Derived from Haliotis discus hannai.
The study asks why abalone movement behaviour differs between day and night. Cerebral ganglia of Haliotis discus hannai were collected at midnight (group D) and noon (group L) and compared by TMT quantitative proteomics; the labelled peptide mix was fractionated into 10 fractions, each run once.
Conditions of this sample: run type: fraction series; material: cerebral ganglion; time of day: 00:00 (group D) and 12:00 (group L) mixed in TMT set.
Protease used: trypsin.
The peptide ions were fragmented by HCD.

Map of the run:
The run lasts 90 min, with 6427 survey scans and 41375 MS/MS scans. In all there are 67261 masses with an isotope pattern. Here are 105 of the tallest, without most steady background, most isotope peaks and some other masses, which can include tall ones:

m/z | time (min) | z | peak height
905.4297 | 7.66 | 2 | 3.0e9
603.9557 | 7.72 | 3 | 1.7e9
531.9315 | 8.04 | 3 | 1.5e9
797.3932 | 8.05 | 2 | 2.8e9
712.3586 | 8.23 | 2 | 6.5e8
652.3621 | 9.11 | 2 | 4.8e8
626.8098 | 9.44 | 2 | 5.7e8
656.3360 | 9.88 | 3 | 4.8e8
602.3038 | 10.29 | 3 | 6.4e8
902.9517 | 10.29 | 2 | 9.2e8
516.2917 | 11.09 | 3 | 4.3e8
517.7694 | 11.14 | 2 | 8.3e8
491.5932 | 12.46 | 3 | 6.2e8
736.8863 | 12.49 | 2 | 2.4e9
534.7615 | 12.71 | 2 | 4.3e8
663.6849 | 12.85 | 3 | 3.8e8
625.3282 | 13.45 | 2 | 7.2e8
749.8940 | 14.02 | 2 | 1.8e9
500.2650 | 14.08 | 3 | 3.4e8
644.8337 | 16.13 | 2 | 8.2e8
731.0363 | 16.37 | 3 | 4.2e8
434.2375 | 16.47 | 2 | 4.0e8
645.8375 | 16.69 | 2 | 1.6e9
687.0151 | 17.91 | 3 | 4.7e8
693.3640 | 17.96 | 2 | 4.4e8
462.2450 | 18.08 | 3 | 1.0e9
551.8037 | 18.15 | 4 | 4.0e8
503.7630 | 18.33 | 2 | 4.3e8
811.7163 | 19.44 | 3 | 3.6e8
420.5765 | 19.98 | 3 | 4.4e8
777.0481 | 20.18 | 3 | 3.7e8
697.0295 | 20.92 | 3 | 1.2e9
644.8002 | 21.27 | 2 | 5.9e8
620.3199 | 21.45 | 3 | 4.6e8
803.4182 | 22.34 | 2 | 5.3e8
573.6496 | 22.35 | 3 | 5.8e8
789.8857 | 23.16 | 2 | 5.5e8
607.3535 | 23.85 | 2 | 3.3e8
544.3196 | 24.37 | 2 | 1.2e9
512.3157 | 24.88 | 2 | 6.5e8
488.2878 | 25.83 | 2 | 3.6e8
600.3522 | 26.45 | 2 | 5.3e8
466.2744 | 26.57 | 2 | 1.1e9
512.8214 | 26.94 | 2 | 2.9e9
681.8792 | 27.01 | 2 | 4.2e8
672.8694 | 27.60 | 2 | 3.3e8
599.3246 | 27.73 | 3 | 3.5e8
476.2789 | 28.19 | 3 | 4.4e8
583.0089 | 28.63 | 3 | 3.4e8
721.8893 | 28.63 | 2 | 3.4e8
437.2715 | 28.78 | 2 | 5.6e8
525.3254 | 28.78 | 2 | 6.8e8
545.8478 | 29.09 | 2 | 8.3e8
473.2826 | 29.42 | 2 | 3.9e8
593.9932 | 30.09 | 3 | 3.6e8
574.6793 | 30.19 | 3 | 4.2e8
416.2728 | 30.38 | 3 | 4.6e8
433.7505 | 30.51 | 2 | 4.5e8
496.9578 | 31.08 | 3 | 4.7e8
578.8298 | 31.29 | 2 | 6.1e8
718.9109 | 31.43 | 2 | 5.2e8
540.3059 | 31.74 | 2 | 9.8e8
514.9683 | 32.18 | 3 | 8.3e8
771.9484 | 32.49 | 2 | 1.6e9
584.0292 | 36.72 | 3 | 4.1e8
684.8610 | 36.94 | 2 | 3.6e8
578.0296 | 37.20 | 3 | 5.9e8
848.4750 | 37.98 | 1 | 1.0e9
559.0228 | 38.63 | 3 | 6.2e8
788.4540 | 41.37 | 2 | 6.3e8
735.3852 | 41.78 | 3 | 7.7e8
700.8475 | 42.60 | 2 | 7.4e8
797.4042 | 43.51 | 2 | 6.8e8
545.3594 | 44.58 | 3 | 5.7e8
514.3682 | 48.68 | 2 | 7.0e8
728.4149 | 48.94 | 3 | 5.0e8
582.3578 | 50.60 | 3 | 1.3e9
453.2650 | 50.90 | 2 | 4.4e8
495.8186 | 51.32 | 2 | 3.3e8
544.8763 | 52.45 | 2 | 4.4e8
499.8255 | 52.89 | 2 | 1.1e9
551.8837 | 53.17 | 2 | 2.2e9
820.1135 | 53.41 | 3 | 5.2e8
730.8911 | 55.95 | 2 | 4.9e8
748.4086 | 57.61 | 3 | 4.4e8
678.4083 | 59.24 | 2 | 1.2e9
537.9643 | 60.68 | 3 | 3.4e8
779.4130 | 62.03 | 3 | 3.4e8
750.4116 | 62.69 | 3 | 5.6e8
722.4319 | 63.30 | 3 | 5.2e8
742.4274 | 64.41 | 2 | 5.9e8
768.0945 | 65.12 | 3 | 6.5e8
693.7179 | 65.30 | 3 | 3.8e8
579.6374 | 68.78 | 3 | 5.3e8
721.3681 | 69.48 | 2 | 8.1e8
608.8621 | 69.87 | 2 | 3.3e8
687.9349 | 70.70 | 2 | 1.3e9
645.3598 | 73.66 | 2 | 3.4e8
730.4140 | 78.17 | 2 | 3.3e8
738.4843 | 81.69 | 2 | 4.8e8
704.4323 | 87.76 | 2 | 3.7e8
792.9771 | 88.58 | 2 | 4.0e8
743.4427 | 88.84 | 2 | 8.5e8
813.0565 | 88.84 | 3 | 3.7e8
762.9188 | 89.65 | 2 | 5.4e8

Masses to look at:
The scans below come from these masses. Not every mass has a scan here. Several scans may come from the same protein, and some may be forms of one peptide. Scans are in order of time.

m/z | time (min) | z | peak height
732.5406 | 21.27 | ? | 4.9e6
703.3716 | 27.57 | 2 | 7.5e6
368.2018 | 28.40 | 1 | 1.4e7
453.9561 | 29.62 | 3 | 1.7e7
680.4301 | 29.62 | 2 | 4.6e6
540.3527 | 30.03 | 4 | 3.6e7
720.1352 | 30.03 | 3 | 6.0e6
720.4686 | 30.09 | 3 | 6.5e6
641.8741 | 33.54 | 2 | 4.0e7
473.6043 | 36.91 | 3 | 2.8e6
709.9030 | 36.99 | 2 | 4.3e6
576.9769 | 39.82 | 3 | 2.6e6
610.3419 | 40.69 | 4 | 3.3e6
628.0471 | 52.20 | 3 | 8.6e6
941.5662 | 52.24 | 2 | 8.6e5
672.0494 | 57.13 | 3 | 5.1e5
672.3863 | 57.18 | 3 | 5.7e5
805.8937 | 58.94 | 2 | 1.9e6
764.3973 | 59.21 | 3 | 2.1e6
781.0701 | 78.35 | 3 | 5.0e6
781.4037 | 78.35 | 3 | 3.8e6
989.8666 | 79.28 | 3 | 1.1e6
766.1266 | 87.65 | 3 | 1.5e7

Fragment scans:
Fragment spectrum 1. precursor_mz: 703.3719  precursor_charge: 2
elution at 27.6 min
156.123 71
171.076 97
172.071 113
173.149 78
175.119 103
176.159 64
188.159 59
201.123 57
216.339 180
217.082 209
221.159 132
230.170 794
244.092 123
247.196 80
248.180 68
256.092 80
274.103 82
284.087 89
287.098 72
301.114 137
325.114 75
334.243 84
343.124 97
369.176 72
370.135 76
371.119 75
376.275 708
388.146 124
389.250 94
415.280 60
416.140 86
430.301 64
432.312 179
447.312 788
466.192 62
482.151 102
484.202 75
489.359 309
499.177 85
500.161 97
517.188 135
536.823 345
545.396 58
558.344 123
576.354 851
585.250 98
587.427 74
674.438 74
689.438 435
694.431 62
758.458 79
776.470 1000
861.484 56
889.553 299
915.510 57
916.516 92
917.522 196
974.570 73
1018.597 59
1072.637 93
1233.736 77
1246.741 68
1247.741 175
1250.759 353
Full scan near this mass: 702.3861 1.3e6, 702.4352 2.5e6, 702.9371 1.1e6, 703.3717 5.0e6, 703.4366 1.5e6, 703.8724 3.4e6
Rank 1: TDGNELSIEAK(+229.16)
Chance of being right: 0.99
Alternative assignments: nothing close
Peak assignments:
376.28 y1
447.31 y2
576.35 y3
689.44 y4
776.47 y5
889.55 y6
1018.60 y7
217.08 b2
274.10 b3
388.15 b4
517.19 b5
558.34 y3-18
758.46 y5-18
256.09 b3-18
370.14 b4-18
371.12 b4-17
499.18 b5-18
500.16 b5-17
172.07 int. GN
201.12 int. LS
244.09 int. NE
287.10 int. DGN
301.11 int. GNE
416.14 int. DGNE
230.17 cleaved tag

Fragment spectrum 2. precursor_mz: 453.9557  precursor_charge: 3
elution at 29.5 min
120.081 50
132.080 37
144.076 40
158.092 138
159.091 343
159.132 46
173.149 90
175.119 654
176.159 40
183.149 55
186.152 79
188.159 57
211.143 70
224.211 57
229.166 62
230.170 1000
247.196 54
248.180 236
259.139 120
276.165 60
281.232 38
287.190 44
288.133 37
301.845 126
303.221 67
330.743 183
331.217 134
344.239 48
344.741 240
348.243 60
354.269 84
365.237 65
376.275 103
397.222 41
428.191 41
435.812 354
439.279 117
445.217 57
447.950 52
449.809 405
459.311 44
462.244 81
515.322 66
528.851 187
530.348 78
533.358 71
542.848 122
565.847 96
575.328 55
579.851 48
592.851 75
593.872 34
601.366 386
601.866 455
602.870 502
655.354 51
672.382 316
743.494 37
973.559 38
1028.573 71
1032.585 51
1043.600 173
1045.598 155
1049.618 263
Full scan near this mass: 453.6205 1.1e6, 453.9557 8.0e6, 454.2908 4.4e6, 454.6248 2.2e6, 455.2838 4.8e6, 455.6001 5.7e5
Rank 1: (+229.16)-TK(+229.16)PLWTR
Chance of being right: 0.99
Alternative assignments: nothing close
Peak assignments:
175.12 y1
276.17 y2
462.24 y3
575.33 y4
672.38 y5
515.32 y6(2+)
331.22 b1
344.74 b2(2+)
449.81 b4(2+)
542.85 b5(2+)
158.09 y1-17
259.14 y2-17
445.22 y3-17
655.35 y5-17
303.22 a1
447.95 precursor-18(3+)
397.22 int. PLW
159.09 immonium W
230.17 cleaved tag

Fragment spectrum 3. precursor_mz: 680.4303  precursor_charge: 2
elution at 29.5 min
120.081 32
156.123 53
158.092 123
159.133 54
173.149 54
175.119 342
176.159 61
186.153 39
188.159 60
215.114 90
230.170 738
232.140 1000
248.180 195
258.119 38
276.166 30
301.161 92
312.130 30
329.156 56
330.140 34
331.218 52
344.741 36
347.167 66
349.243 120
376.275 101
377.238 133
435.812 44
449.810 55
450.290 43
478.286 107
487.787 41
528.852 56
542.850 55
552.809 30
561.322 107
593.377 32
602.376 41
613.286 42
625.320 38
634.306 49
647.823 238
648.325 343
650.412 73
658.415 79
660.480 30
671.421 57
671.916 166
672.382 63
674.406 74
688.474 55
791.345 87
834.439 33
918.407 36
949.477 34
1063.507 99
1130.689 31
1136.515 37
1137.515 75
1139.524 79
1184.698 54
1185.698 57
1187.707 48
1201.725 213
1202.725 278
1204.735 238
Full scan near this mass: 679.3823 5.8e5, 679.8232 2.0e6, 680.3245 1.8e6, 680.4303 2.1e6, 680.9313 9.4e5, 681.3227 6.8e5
Same neutral mass as scan 2, at another charge and at about the same time. The peaks in common include that scan's b1, b4(2+), b5(2+), y1, y2 and y5.
Rank 1: (+229.16)-TK(+229.16)PLWTR
Chance of being right: 0.95
Alternative assignments: nothing close
Peak assignments:
175.12 y1
276.17 y2
672.38 y5
331.22 b1
688.47 b2
449.81 b4(2+)
542.85 b5(2+)
593.38 b6(2+)
158.09 y1-17
660.48 a2
671.42 precursor-18(2+)
671.92 precursor-17(2+)
230.17 cleaved tag

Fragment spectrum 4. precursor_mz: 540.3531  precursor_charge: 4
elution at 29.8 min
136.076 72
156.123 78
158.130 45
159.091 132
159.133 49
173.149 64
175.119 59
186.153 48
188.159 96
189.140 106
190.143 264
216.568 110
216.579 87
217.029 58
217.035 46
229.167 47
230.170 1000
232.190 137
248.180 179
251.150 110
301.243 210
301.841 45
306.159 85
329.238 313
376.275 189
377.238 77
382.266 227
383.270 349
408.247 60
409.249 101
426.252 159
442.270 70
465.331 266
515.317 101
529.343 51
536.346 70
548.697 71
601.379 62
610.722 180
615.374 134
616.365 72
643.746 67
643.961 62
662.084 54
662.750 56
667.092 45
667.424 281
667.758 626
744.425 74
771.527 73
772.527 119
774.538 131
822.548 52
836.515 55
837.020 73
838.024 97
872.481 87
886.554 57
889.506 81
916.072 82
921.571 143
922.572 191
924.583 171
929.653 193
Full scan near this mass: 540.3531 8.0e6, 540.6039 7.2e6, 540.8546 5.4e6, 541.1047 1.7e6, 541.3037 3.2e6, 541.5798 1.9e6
Rank 1: (+229.16)-VWTQQK(+229.16)PVK(+229.16)K(+229.16)
Chance of being right: 0.95
Alternative assignments: nothing close
Peak assignments:
376.28 y1
929.65 y4
465.33 y4(2+)
643.96 y5(2+)
822.55 y8(2+)
548.70 y8(3+)
610.72 y9(3+)
329.24 b1
515.32 b2
616.37 b3
744.43 b4
872.48 b5
615.37 b6(2+)
301.24 a1
159.09 immonium W
230.17 cleaved tag

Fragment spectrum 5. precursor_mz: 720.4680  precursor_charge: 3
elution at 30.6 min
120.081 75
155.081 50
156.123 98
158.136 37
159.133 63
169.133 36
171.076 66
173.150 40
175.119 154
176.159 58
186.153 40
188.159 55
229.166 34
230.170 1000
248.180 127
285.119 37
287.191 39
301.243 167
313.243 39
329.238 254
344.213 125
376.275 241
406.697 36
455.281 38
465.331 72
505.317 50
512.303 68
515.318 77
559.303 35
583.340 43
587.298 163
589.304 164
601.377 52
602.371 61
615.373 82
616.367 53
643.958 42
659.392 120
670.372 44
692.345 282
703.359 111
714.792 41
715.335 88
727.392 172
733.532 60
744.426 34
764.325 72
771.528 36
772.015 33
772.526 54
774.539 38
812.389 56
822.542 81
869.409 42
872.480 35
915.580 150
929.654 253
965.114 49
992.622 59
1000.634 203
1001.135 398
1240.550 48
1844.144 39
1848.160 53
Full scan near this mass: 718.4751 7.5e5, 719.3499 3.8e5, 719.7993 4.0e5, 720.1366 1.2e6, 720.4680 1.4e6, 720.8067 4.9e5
Rank 1: (+229.16)-VWTQQK(+229.16)PVK(+229.16)K(+229.16) at M+1
Chance of being right: 0.99
Alternative assignments: nothing close
Peak assignments:
376.28 y1
733.53 y2
929.65 y4
465.33 y4(2+)
643.96 y5(2+)
772.02 y7(2+)
822.54 y8(2+)
915.58 y9(2+)
329.24 b1
515.32 b2
616.37 b3
744.43 b4
872.48 b5
615.37 b6(2+)
727.39 b4-17
301.24 a1
230.17 cleaved tag

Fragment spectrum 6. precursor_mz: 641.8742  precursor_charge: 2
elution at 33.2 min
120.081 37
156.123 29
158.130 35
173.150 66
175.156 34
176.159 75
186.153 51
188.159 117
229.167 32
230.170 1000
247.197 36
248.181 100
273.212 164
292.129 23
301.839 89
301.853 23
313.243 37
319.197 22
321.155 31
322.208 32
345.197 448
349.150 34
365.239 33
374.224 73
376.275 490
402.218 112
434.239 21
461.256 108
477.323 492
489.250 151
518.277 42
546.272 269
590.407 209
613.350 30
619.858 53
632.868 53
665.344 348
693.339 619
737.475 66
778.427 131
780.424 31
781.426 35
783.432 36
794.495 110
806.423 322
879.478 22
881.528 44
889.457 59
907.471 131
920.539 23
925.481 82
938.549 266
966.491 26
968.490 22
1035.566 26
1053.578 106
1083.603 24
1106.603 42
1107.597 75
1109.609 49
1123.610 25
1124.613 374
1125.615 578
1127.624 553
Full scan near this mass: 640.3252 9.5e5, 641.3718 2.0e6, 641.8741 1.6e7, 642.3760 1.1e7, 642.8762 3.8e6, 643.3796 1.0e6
Rank 1: (+229.16)-DGSGFITK(+229.16)
Chance of being right: 0.99
Alternative assignments: nothing close
Peak assignments:
376.28 y1
477.32 y2
590.41 y3
737.48 y4
794.50 y5
881.53 y6
938.55 y7
345.20 b1
402.22 b2
489.25 b3
546.27 b4
693.34 b5
806.42 b6
907.47 b7
920.54 y7-18
889.46 b7-18
374.22 a2
461.26 a3
518.28 a4
665.34 a5
778.43 a6
879.48 a7
632.87 precursor-18(2+)
292.13 int. SGF
349.15 int. GSGF
120.08 immonium F
230.17 cleaved tag

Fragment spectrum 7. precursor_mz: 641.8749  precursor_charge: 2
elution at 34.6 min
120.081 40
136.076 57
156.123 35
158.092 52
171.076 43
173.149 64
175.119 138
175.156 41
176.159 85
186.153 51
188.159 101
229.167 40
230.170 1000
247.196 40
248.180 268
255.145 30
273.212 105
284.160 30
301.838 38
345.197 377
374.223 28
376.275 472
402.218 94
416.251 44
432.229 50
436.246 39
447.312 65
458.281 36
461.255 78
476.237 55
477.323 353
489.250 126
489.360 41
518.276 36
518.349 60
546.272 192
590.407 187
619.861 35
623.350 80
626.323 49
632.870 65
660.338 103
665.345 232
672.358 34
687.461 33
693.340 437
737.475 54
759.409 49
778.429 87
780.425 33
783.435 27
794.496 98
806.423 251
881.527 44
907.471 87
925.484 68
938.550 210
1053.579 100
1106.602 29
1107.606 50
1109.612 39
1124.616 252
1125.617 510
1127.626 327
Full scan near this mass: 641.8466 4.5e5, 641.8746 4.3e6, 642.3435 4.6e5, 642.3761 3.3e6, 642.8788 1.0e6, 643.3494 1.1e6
The same precursor as scan 6. Recurring here: that scan's b7, y1, y2, y3, y4, y5, y6 and y7.
Rank 1: (+229.16)-DGSGFITK(+229.16)
Chance of being right: 0.99
Alternative assignments: nothing close
Peak assignments:
376.28 y1
477.32 y2
590.41 y3
737.48 y4
794.50 y5
881.53 y6
938.55 y7
345.20 b1
402.22 b2
489.25 b3
546.27 b4
693.34 b5
806.42 b6
907.47 b7
374.22 a2
461.26 a3
518.28 a4
665.35 a5
778.43 a6
632.87 precursor-18(2+)
120.08 immonium F
230.17 cleaved tag

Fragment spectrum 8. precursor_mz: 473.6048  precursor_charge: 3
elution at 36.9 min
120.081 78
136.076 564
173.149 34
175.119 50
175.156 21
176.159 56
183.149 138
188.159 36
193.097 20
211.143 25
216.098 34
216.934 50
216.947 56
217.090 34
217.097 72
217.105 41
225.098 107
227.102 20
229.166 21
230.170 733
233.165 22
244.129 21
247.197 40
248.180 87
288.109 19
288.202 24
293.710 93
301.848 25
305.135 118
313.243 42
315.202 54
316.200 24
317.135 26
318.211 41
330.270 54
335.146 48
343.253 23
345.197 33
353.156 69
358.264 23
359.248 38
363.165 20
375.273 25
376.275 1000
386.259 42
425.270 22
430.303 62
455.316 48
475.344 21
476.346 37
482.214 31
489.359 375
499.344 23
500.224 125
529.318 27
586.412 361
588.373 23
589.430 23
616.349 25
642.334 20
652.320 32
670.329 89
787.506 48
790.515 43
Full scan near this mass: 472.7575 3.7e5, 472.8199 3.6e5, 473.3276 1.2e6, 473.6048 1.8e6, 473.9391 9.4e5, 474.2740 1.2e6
Rank 1: HSQFIGYPIK(+229.16)
Chance of being right: 0.99
Alternative assignments: nothing close
Peak assignments:
376.28 y1
489.36 y2
586.41 y3
293.71 y3(2+)
225.10 b2
353.16 b3
500.22 b4
670.33 b6
358.26 y1-18
359.25 y1-17
335.15 b3-18
482.21 b4-18
652.32 b6-18
642.33 a6
183.15 int. PI-28
211.14 int. PI
216.10 int. SQ
363.17 int. SQF
120.08 immonium F
136.08 immonium Y
230.17 cleaved tag

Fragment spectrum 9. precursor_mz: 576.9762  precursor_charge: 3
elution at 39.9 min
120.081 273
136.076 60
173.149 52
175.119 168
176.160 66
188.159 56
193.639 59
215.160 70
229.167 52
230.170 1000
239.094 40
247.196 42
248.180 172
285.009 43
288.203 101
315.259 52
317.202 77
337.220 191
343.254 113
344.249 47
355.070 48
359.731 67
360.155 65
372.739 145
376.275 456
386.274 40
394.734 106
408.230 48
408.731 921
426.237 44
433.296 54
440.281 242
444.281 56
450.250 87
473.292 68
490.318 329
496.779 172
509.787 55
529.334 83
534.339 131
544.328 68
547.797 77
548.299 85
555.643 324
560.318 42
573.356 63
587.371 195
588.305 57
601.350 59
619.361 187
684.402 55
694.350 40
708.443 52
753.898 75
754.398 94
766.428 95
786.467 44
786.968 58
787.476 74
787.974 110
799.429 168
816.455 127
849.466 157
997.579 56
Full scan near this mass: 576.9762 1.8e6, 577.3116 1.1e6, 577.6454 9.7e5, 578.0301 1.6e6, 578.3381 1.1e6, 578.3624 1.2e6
Rank 1: (+229.16)-RAPFDM(+15.99)FENK(+229.16)
Chance of being right: 0.99
Alternative assignments: nothing close
Peak assignments:
376.28 y1
490.32 y2
619.36 y3
766.43 y4
386.27 b1
193.64 b1(2+)
816.46 b5
408.73 b5(2+)
473.29 y2-17
601.35 y3-18
849.47 y5-64
440.28 b2-17
684.40 b4-17
799.43 b5-17
555.64 precursor-64(3+)
360.16 int. PFD
120.08 immonium F
230.17 cleaved tag

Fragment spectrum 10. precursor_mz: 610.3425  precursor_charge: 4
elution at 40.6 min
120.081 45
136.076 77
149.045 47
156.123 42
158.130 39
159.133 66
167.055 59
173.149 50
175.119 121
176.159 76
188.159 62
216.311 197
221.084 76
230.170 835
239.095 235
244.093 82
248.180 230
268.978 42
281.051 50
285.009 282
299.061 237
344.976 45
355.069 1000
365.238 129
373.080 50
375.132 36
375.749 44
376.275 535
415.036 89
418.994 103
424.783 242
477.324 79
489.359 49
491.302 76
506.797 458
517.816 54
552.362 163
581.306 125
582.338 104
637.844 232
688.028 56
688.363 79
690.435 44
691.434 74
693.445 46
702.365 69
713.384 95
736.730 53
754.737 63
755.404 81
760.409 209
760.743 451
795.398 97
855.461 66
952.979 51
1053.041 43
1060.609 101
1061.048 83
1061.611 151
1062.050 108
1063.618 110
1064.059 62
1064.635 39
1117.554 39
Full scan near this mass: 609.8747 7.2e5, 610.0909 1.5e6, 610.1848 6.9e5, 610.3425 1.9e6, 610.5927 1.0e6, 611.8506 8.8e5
Rank 1: (+229.16)-YK(+229.16)FDFDEADK(+229.16)DK(+229.16) at M+1
Chance of being right: 0.99
Alternative assignments: nothing close
Peak assignments:
376.28 y1
491.30 y2
424.78 y3(2+)
517.82 y5(2+)
582.34 y6(2+)
713.38 y8(2+)
375.75 b2(2+)
506.80 b4(2+)
637.84 b6(2+)
702.37 b7(2+)
795.40 b9(2+)
688.03 b11(3+)
365.24 a1
120.08 immonium F
136.08 immonium Y
230.17 cleaved tag
688.36 b11(3+) M+1

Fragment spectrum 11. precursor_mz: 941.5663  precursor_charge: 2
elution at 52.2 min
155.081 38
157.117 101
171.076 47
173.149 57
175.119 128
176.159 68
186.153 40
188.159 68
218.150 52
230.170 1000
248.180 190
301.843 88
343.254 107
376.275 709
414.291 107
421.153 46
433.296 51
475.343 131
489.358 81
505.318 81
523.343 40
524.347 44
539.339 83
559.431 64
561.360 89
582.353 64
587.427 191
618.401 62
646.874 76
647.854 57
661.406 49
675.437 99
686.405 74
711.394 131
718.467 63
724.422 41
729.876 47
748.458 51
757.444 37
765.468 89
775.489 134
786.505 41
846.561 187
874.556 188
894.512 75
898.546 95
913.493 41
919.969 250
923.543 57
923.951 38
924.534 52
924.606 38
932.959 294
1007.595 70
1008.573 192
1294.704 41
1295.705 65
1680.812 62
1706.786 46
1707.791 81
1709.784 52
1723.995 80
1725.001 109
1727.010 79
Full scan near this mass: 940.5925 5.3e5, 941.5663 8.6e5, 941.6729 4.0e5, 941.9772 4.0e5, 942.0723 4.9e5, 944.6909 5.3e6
Rank 1: (+229.16)-K(+229.16)MGVPYC(+57.02)IVK(+229.16)
Chance of being right: 0.99
Alternative assignments: nothing close
Peak assignments:
376.28 y1
475.34 y2
748.46 y4
1008.57 y6
1295.71 y9
587.43 b1
718.47 b2
775.49 b3
874.56 b4
1294.70 b7
647.85 b7(2+)
559.43 a1
846.56 a4
421.15 int. PYC(+57.02)
230.17 cleaved tag

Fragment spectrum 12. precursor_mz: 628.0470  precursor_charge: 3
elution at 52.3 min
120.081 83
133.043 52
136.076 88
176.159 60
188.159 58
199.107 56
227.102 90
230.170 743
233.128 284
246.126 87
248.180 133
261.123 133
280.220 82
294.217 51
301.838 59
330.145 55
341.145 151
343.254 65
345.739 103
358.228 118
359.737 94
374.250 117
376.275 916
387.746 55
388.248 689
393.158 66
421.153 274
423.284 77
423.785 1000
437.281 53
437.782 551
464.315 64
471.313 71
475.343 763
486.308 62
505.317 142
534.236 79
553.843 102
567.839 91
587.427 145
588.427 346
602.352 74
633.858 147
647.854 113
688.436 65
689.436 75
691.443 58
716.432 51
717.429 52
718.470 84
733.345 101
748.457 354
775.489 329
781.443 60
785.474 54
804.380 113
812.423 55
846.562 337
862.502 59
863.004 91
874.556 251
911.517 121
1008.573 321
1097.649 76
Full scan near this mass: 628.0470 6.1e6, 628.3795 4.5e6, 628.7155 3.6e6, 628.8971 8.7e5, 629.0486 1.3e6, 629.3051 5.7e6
The same neutral mass as scan 11, at another charge and at about the same time. Recurring here: that scan's b2, b3, b4, b7(2+), y1, y2, y4 and y6.
Rank 1: (+229.16)-K(+229.16)MGVPYC(+57.02)IVK(+229.16)
Chance of being right: 0.99
Alternative assignments: nothing close
Peak assignments:
376.28 y1
475.34 y2
588.43 y3
748.46 y4
911.52 y5
1008.57 y6
587.43 b1
294.22 b1(2+)
718.47 b2
359.74 b2(2+)
775.49 b3
388.25 b3(2+)
874.56 b4
437.78 b4(2+)
486.31 b5(2+)
567.84 b6(2+)
647.85 b7(2+)
846.56 a4
233.13 int. PY-28
261.12 int. PY
421.15 int. PYC(+57.02)
534.24 int. PYC(+57.02)I
133.04 immonium C(cam)
136.08 immonium Y
230.17 cleaved tag

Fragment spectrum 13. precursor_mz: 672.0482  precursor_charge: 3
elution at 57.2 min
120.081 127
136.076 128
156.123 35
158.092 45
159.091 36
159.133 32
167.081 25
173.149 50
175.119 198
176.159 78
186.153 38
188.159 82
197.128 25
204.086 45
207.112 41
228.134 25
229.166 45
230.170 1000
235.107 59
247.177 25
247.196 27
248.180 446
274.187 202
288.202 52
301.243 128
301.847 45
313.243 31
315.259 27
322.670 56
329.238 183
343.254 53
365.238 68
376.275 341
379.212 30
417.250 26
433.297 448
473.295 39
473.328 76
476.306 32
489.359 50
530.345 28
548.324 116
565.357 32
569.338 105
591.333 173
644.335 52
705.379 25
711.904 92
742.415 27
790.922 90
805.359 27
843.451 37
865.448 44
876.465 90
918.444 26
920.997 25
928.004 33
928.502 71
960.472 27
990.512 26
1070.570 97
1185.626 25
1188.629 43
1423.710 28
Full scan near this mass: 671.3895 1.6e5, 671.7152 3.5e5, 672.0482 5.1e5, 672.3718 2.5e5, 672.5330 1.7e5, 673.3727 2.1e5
Rank 1: (+229.16)-VFDGIDMTK(+229.16)DGK(+229.16) at M+1
Chance of being right: 0.99
Alternative assignments: nothing close
Peak assignments:
376.28 y1
433.30 y2
548.32 y3
569.34 y6(2+)
711.90 y9(2+)
329.24 b1
476.31 b2
591.33 b3
876.47 b6
790.92 b10(2+)
301.24 a1
705.38 int. DMTK(+229.16)
120.08 immonium F
230.17 cleaved tag

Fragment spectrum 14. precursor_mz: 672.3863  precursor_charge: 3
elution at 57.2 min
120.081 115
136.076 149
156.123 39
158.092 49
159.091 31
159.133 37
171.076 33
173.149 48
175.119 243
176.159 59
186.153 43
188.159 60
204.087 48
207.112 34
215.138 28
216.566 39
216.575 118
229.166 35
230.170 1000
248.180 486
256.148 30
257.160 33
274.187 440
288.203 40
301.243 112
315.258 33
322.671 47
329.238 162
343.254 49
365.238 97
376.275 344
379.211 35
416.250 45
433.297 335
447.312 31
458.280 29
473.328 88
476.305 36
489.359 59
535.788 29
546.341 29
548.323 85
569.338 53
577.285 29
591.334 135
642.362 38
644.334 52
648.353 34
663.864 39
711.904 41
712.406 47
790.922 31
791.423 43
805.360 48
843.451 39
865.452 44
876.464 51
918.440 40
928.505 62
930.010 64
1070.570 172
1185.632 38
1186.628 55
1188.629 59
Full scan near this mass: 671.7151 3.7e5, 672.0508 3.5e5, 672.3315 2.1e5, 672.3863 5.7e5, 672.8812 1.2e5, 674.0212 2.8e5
Rank 1: (+229.16)-VFDGIDMTK(+229.16)DGK(+229.16) at M+2
Chance of being right: 0.99
Alternative assignments: nothing close
Peak assignments:
376.28 y1
433.30 y2
548.32 y3
569.34 y6(2+)
711.90 y9(2+)
329.24 b1
476.31 b2
591.33 b3
648.35 b4
876.46 b6
790.92 b10(2+)
301.24 a1
120.08 immonium F
230.17 cleaved tag
712.41 y9(2+) M+1
791.42 b10(2+) M+1

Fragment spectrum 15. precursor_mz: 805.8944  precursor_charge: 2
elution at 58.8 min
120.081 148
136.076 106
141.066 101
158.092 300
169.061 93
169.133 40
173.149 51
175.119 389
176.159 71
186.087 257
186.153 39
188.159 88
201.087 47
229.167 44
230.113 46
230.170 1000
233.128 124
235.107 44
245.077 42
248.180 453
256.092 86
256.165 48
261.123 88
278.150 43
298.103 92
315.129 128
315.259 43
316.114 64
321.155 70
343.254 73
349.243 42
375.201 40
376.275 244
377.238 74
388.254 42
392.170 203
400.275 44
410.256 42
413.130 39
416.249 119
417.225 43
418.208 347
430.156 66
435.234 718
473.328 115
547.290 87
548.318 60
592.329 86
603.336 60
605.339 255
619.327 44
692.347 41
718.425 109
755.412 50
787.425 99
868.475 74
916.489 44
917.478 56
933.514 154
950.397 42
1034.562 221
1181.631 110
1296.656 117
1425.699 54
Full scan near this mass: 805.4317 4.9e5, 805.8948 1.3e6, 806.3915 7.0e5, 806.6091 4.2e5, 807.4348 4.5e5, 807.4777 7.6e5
Rank 1: (+229.16)-WMIGAEVSDC(+57.02)GR at M+1
Chance of being right: 0.90
Alternative assignments: nothing close
Peak assignments:
175.12 y1
392.17 y3
950.40 y9
416.25 b1
547.29 b2
917.48 b6
158.09 y1-17
388.25 a1
230.17 cleaved tag

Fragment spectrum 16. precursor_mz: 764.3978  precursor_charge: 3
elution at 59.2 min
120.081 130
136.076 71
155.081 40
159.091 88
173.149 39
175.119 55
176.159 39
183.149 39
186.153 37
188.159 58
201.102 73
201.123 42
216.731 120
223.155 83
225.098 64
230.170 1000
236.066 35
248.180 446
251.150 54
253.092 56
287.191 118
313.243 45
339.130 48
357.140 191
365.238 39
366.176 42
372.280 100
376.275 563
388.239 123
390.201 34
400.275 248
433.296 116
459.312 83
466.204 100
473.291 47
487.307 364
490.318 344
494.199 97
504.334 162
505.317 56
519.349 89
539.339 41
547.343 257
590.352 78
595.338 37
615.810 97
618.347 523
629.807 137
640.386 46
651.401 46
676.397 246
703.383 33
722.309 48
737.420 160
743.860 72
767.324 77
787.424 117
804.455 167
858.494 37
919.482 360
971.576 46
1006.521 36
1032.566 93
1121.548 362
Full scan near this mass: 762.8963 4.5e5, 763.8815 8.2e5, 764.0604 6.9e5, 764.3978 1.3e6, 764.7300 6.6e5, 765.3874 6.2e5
Rank 1: (+229.16)-GTVMFPGSDHIDQWNK(+229.16) at M+1
Chance of being right: 0.99
Alternative assignments: nothing close
Peak assignments:
376.28 y1
490.32 y2
676.40 y3
804.46 y4
1032.57 y6
287.19 b1
388.24 b2
487.31 b3
618.35 b4
919.48 b7
1006.52 b8
1121.55 b9
629.81 b10(2+)
743.86 b12(2+)
473.29 y2-17
787.42 y4-17
459.31 a3
590.35 a4
155.08 int. PG
201.12 int. TV
223.16 int. HI-28
225.10 int. DH-28
251.15 int. HI
253.09 int. DH
357.14 int. PGSD
366.18 int. DHI
494.20 int. PGSDH
120.08 immonium F
159.09 immonium W
230.17 cleaved tag

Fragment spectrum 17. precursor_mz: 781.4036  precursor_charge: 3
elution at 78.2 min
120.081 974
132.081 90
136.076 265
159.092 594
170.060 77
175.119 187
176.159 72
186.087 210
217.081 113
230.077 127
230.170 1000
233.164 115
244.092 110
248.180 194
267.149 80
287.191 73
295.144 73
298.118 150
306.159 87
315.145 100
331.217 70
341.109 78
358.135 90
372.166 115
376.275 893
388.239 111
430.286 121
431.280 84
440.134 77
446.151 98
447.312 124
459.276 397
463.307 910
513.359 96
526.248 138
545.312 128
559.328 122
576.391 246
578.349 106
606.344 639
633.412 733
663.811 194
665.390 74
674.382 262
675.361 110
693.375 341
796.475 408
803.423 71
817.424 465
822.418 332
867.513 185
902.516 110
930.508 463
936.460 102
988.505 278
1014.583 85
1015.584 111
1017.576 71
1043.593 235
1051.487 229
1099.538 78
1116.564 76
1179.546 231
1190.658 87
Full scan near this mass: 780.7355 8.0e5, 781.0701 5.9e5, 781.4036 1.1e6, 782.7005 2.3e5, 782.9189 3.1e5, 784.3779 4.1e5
Rank 1: (+229.16)-GTAFSENDQFFAYGLSK(+229.16) at M+2
Chance of being right: 0.99
Alternative assignments: nothing close
Peak assignments:
376.28 y1
463.31 y2
576.39 y3
633.41 y4
796.48 y5
867.51 y6
1014.58 y7
287.19 b1
388.24 b2
459.28 b3
606.34 b4
693.38 b5
822.42 b6
936.46 b7
1051.49 b8
1179.55 b9
675.36 b5-18
431.28 a3
578.35 a4
217.08 int. SE
230.08 int. ND
244.09 int. EN
267.15 int. FF-28
295.14 int. FF
358.14 int. NDQ
446.15 int. SEND
120.08 immonium F
136.08 immonium Y
230.17 cleaved tag
1015.58 y7 M+1

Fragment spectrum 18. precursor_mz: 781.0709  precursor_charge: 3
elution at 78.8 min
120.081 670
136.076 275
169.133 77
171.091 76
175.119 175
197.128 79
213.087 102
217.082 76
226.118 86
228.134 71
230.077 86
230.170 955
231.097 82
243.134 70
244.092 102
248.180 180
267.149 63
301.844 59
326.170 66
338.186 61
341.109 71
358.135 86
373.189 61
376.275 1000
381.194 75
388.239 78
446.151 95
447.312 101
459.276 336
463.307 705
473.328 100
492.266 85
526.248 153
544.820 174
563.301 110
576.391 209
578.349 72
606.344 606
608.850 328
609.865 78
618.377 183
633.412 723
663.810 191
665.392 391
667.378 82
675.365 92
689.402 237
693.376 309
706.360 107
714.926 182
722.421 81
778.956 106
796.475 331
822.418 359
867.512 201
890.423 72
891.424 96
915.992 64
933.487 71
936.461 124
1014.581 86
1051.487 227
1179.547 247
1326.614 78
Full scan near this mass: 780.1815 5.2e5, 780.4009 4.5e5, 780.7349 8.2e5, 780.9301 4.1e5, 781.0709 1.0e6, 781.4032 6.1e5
Rank 1: (+229.16)-GTAFSENDQFFAYGLSK(+229.16) at M+1
Chance of being right: 0.99
Alternative assignments: nothing close
Peak assignments:
376.28 y1
463.31 y2
576.39 y3
633.41 y4
796.48 y5
867.51 y6
1014.58 y7
388.24 b2
459.28 b3
606.34 b4
693.38 b5
822.42 b6
936.46 b7
1051.49 b8
1179.55 b9
1326.61 b10
675.37 b5-18
578.35 a4
217.08 int. SE
230.08 int. ND
244.09 int. EN
358.14 int. NDQ
446.15 int. SEND
120.08 immonium F
136.08 immonium Y
230.17 cleaved tag

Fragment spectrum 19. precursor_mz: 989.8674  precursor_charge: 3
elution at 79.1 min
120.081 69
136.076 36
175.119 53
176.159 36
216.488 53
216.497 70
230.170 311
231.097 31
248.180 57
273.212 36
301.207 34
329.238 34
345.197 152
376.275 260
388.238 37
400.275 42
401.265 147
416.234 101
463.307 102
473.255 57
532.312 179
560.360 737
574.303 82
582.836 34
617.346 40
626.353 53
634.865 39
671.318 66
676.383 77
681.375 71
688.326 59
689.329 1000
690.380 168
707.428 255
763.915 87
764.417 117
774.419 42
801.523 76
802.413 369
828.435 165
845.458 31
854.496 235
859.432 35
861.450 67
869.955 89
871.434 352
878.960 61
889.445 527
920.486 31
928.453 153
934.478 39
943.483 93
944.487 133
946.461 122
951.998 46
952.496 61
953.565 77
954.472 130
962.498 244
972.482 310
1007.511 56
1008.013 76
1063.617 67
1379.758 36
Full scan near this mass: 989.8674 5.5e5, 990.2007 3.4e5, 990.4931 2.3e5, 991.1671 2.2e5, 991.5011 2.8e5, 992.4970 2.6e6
Rank 1: (+229.16)-VK(+229.16)DFDTSQFETEQVFFPSK(+229.16) at M+1
Chance of being right: 0.99
Alternative assignments: nothing close
Peak assignments:
376.28 y1
463.31 y2
560.36 y3
707.43 y4
854.50 y5
953.57 y6
329.24 b1
801.52 b3
401.27 b3(2+)
1063.62 b5
532.31 b5(2+)
582.84 b6(2+)
626.35 b7(2+)
1379.76 b8
690.38 b8(2+)
763.92 b9(2+)
828.44 b10(2+)
878.96 b11(2+)
943.48 b12(2+)
1007.51 b13(2+)
617.35 b7-18(2+)
681.38 b8-18(2+)
869.96 b11-18(2+)
934.48 b12-18(2+)
120.08 immonium F
230.17 cleaved tag
764.42 b9(2+) M+1
1008.01 b13(2+) M+1

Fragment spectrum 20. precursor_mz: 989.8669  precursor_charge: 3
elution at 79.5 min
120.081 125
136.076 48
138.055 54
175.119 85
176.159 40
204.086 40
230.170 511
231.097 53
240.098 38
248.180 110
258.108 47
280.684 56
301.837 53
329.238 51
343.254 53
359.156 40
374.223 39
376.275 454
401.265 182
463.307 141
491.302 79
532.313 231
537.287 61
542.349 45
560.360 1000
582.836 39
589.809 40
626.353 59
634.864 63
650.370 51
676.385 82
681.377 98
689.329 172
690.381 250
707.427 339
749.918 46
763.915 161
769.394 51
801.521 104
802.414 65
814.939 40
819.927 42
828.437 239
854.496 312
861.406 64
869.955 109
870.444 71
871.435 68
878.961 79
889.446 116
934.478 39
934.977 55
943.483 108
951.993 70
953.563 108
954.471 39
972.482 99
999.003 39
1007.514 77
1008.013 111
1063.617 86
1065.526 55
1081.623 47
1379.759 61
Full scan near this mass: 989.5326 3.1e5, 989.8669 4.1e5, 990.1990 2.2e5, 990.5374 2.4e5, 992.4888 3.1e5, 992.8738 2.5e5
Rank 1: (+229.16)-VK(+229.16)DFDTSQFETEQVFFPSK(+229.16) at M+1
Chance of being right: 0.99
Alternative assignments: nothing close
Peak assignments:
376.28 y1
463.31 y2
560.36 y3
280.68 y3(2+)
707.43 y4
854.50 y5
953.56 y6
1081.62 y7
329.24 b1
801.52 b3
401.27 b3(2+)
1063.62 b5
532.31 b5(2+)
582.84 b6(2+)
626.35 b7(2+)
1379.76 b8
690.38 b8(2+)
763.92 b9(2+)
828.44 b10(2+)
878.96 b11(2+)
943.48 b12(2+)
1007.51 b13(2+)
542.35 y3-18
681.38 b8-18(2+)
819.93 b10-17(2+)
869.96 b11-18(2+)
870.44 b11-17(2+)
934.48 b12-18(2+)
934.98 b12-17(2+)
999.00 b13-17(2+)
231.10 int. ET
240.10 int. EQ-18
258.11 int. EQ
359.16 int. TEQ
120.08 immonium F
230.17 cleaved tag
1008.01 b13(2+) M+1

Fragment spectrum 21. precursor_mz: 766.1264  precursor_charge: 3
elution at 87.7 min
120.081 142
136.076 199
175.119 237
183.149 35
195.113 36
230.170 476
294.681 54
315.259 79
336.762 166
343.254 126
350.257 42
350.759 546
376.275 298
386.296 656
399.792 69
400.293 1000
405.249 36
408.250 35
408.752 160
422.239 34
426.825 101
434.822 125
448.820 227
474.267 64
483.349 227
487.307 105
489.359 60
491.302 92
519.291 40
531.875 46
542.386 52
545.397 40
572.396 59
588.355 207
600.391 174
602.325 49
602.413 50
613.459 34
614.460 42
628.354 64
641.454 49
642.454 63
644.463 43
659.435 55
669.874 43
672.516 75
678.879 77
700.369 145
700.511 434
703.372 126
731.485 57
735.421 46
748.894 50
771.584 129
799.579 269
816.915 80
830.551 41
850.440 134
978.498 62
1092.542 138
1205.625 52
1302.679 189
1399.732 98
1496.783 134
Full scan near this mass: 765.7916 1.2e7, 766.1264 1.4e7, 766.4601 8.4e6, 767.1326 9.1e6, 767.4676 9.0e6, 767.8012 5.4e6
Rank 1: (+229.16)-LK(+229.16)VPPPLNQFTQALDR at M+1
Chance of being right: 0.99
Alternative assignments: nothing close
Peak assignments:
175.12 y1
474.27 y4
602.33 y5
703.37 y6
850.44 y7
978.50 y8
1092.54 y9
1205.63 y10
1302.68 y11
1399.73 y12
700.37 y12(2+)
1496.78 y13
748.89 y13(2+)
343.25 b1
700.51 b2
350.76 b2(2+)
799.58 b3
400.29 b3(2+)
448.82 b4(2+)
602.41 b7(2+)
659.44 b8(2+)
315.26 a1
672.52 a2
771.58 a3
195.11 int. PP
405.25 int. PPPL
422.24 int. PPLN
519.29 int. PPPLN
120.08 immonium F
230.17 cleaved tag

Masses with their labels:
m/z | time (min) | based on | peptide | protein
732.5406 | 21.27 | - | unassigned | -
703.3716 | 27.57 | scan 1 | TDGNELSIEAK(+229.16) | hsp20
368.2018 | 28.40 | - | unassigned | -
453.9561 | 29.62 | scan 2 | (+229.16)-TK(+229.16)PLWTR | Heat shock protein 90 (D0V3X9)
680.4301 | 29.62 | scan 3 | (+229.16)-TK(+229.16)PLWTR | Heat shock protein 90 (D0V3X9)
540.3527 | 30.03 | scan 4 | (+229.16)-VWTQQK(+229.16)PVK(+229.16)K(+229.16) | Calmodulin-like protein 3 (A0A565DC68)
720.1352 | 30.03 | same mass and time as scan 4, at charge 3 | (+229.16)-VWTQQK(+229.16)PVK(+229.16)K(+229.16) | Calmodulin-like protein 3 (A0A565DC68)
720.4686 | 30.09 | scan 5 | (+229.16)-VWTQQK(+229.16)PVK(+229.16)K(+229.16) at M+1 | Calmodulin-like protein 3 (A0A565DC68)
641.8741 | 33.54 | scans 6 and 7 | (+229.16)-DGSGFITK(+229.16) | Calmodulin-like protein 3 (A0A565DC68)
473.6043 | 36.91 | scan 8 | HSQFIGYPIK(+229.16) | Heat shock protein 90 (D0V3X9)
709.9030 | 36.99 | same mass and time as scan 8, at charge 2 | HSQFIGYPIK(+229.16) | Heat shock protein 90 (D0V3X9)
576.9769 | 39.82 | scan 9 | (+229.16)-RAPFDM(+15.99)FENK(+229.16) | Heat shock protein 90 (D0V3X9)
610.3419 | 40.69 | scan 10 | (+229.16)-YK(+229.16)FDFDEADK(+229.16)DK(+229.16) at M+1 | Calmodulin-like protein 3 (A0A565DC68)
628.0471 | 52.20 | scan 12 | (+229.16)-K(+229.16)MGVPYC(+57.02)IVK(+229.16) | RPL7A
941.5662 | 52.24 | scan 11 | (+229.16)-K(+229.16)MGVPYC(+57.02)IVK(+229.16) | RPL7A
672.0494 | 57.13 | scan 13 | (+229.16)-VFDGIDMTK(+229.16)DGK(+229.16) at M+1 | Calmodulin-like protein 3 (A0A565DC68)
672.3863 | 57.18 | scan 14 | (+229.16)-VFDGIDMTK(+229.16)DGK(+229.16) at M+2 | Calmodulin-like protein 3 (A0A565DC68)
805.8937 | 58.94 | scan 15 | (+229.16)-WMIGAEVSDC(+57.02)GR at M+1 | PREP
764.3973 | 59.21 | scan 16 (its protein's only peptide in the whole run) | (+229.16)-GTVMFPGSDHIDQWNK(+229.16) at M+1 | Stress-activated protein kinase JNK (A0A7T1X4L1) (rests on one peptide)
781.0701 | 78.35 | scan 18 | (+229.16)-GTAFSENDQFFAYGLSK(+229.16) at M+1 | PREP
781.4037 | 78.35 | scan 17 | (+229.16)-GTAFSENDQFFAYGLSK(+229.16) at M+2 | PREP
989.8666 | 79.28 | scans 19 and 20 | (+229.16)-VK(+229.16)DFDTSQFETEQVFFPSK(+229.16) at M+1 | PREP
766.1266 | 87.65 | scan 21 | (+229.16)-LK(+229.16)VPPPLNQFTQALDR at M+1 | RPL7A

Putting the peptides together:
- Scans 2, 3, 8 and 9: 3 peptides of Heat shock protein 90 (D0V3X9, Haliotis discus). These scans cover residues 207-216, 288-294 and 341-350 of its 728 residues.
- Scans 4, 5, 6, 7, 10, 13 and 14: 4 peptides of Calmodulin-like protein 3 (A0A565DC68, Haliotis discus). These scans cover residues 83-94, 122-133, 236-243 and 286-295 of its 295 residues.
- Scans 11, 12 and 21: 2 peptides of 60S ribosomal protein L7a (RPL7A, A0A0H4PIL4, Haliotis discus). These scans cover residues 67-82 and 169-178 of its 218 residues.
- Scans 15, 17, 18, 19 and 20: 3 peptides of Prolyl endopeptidase (PREP, A0A1X9T5X9, Haliotis discus). These scans cover residues 128-144, 233-244 and 426-444 of its 706 residues.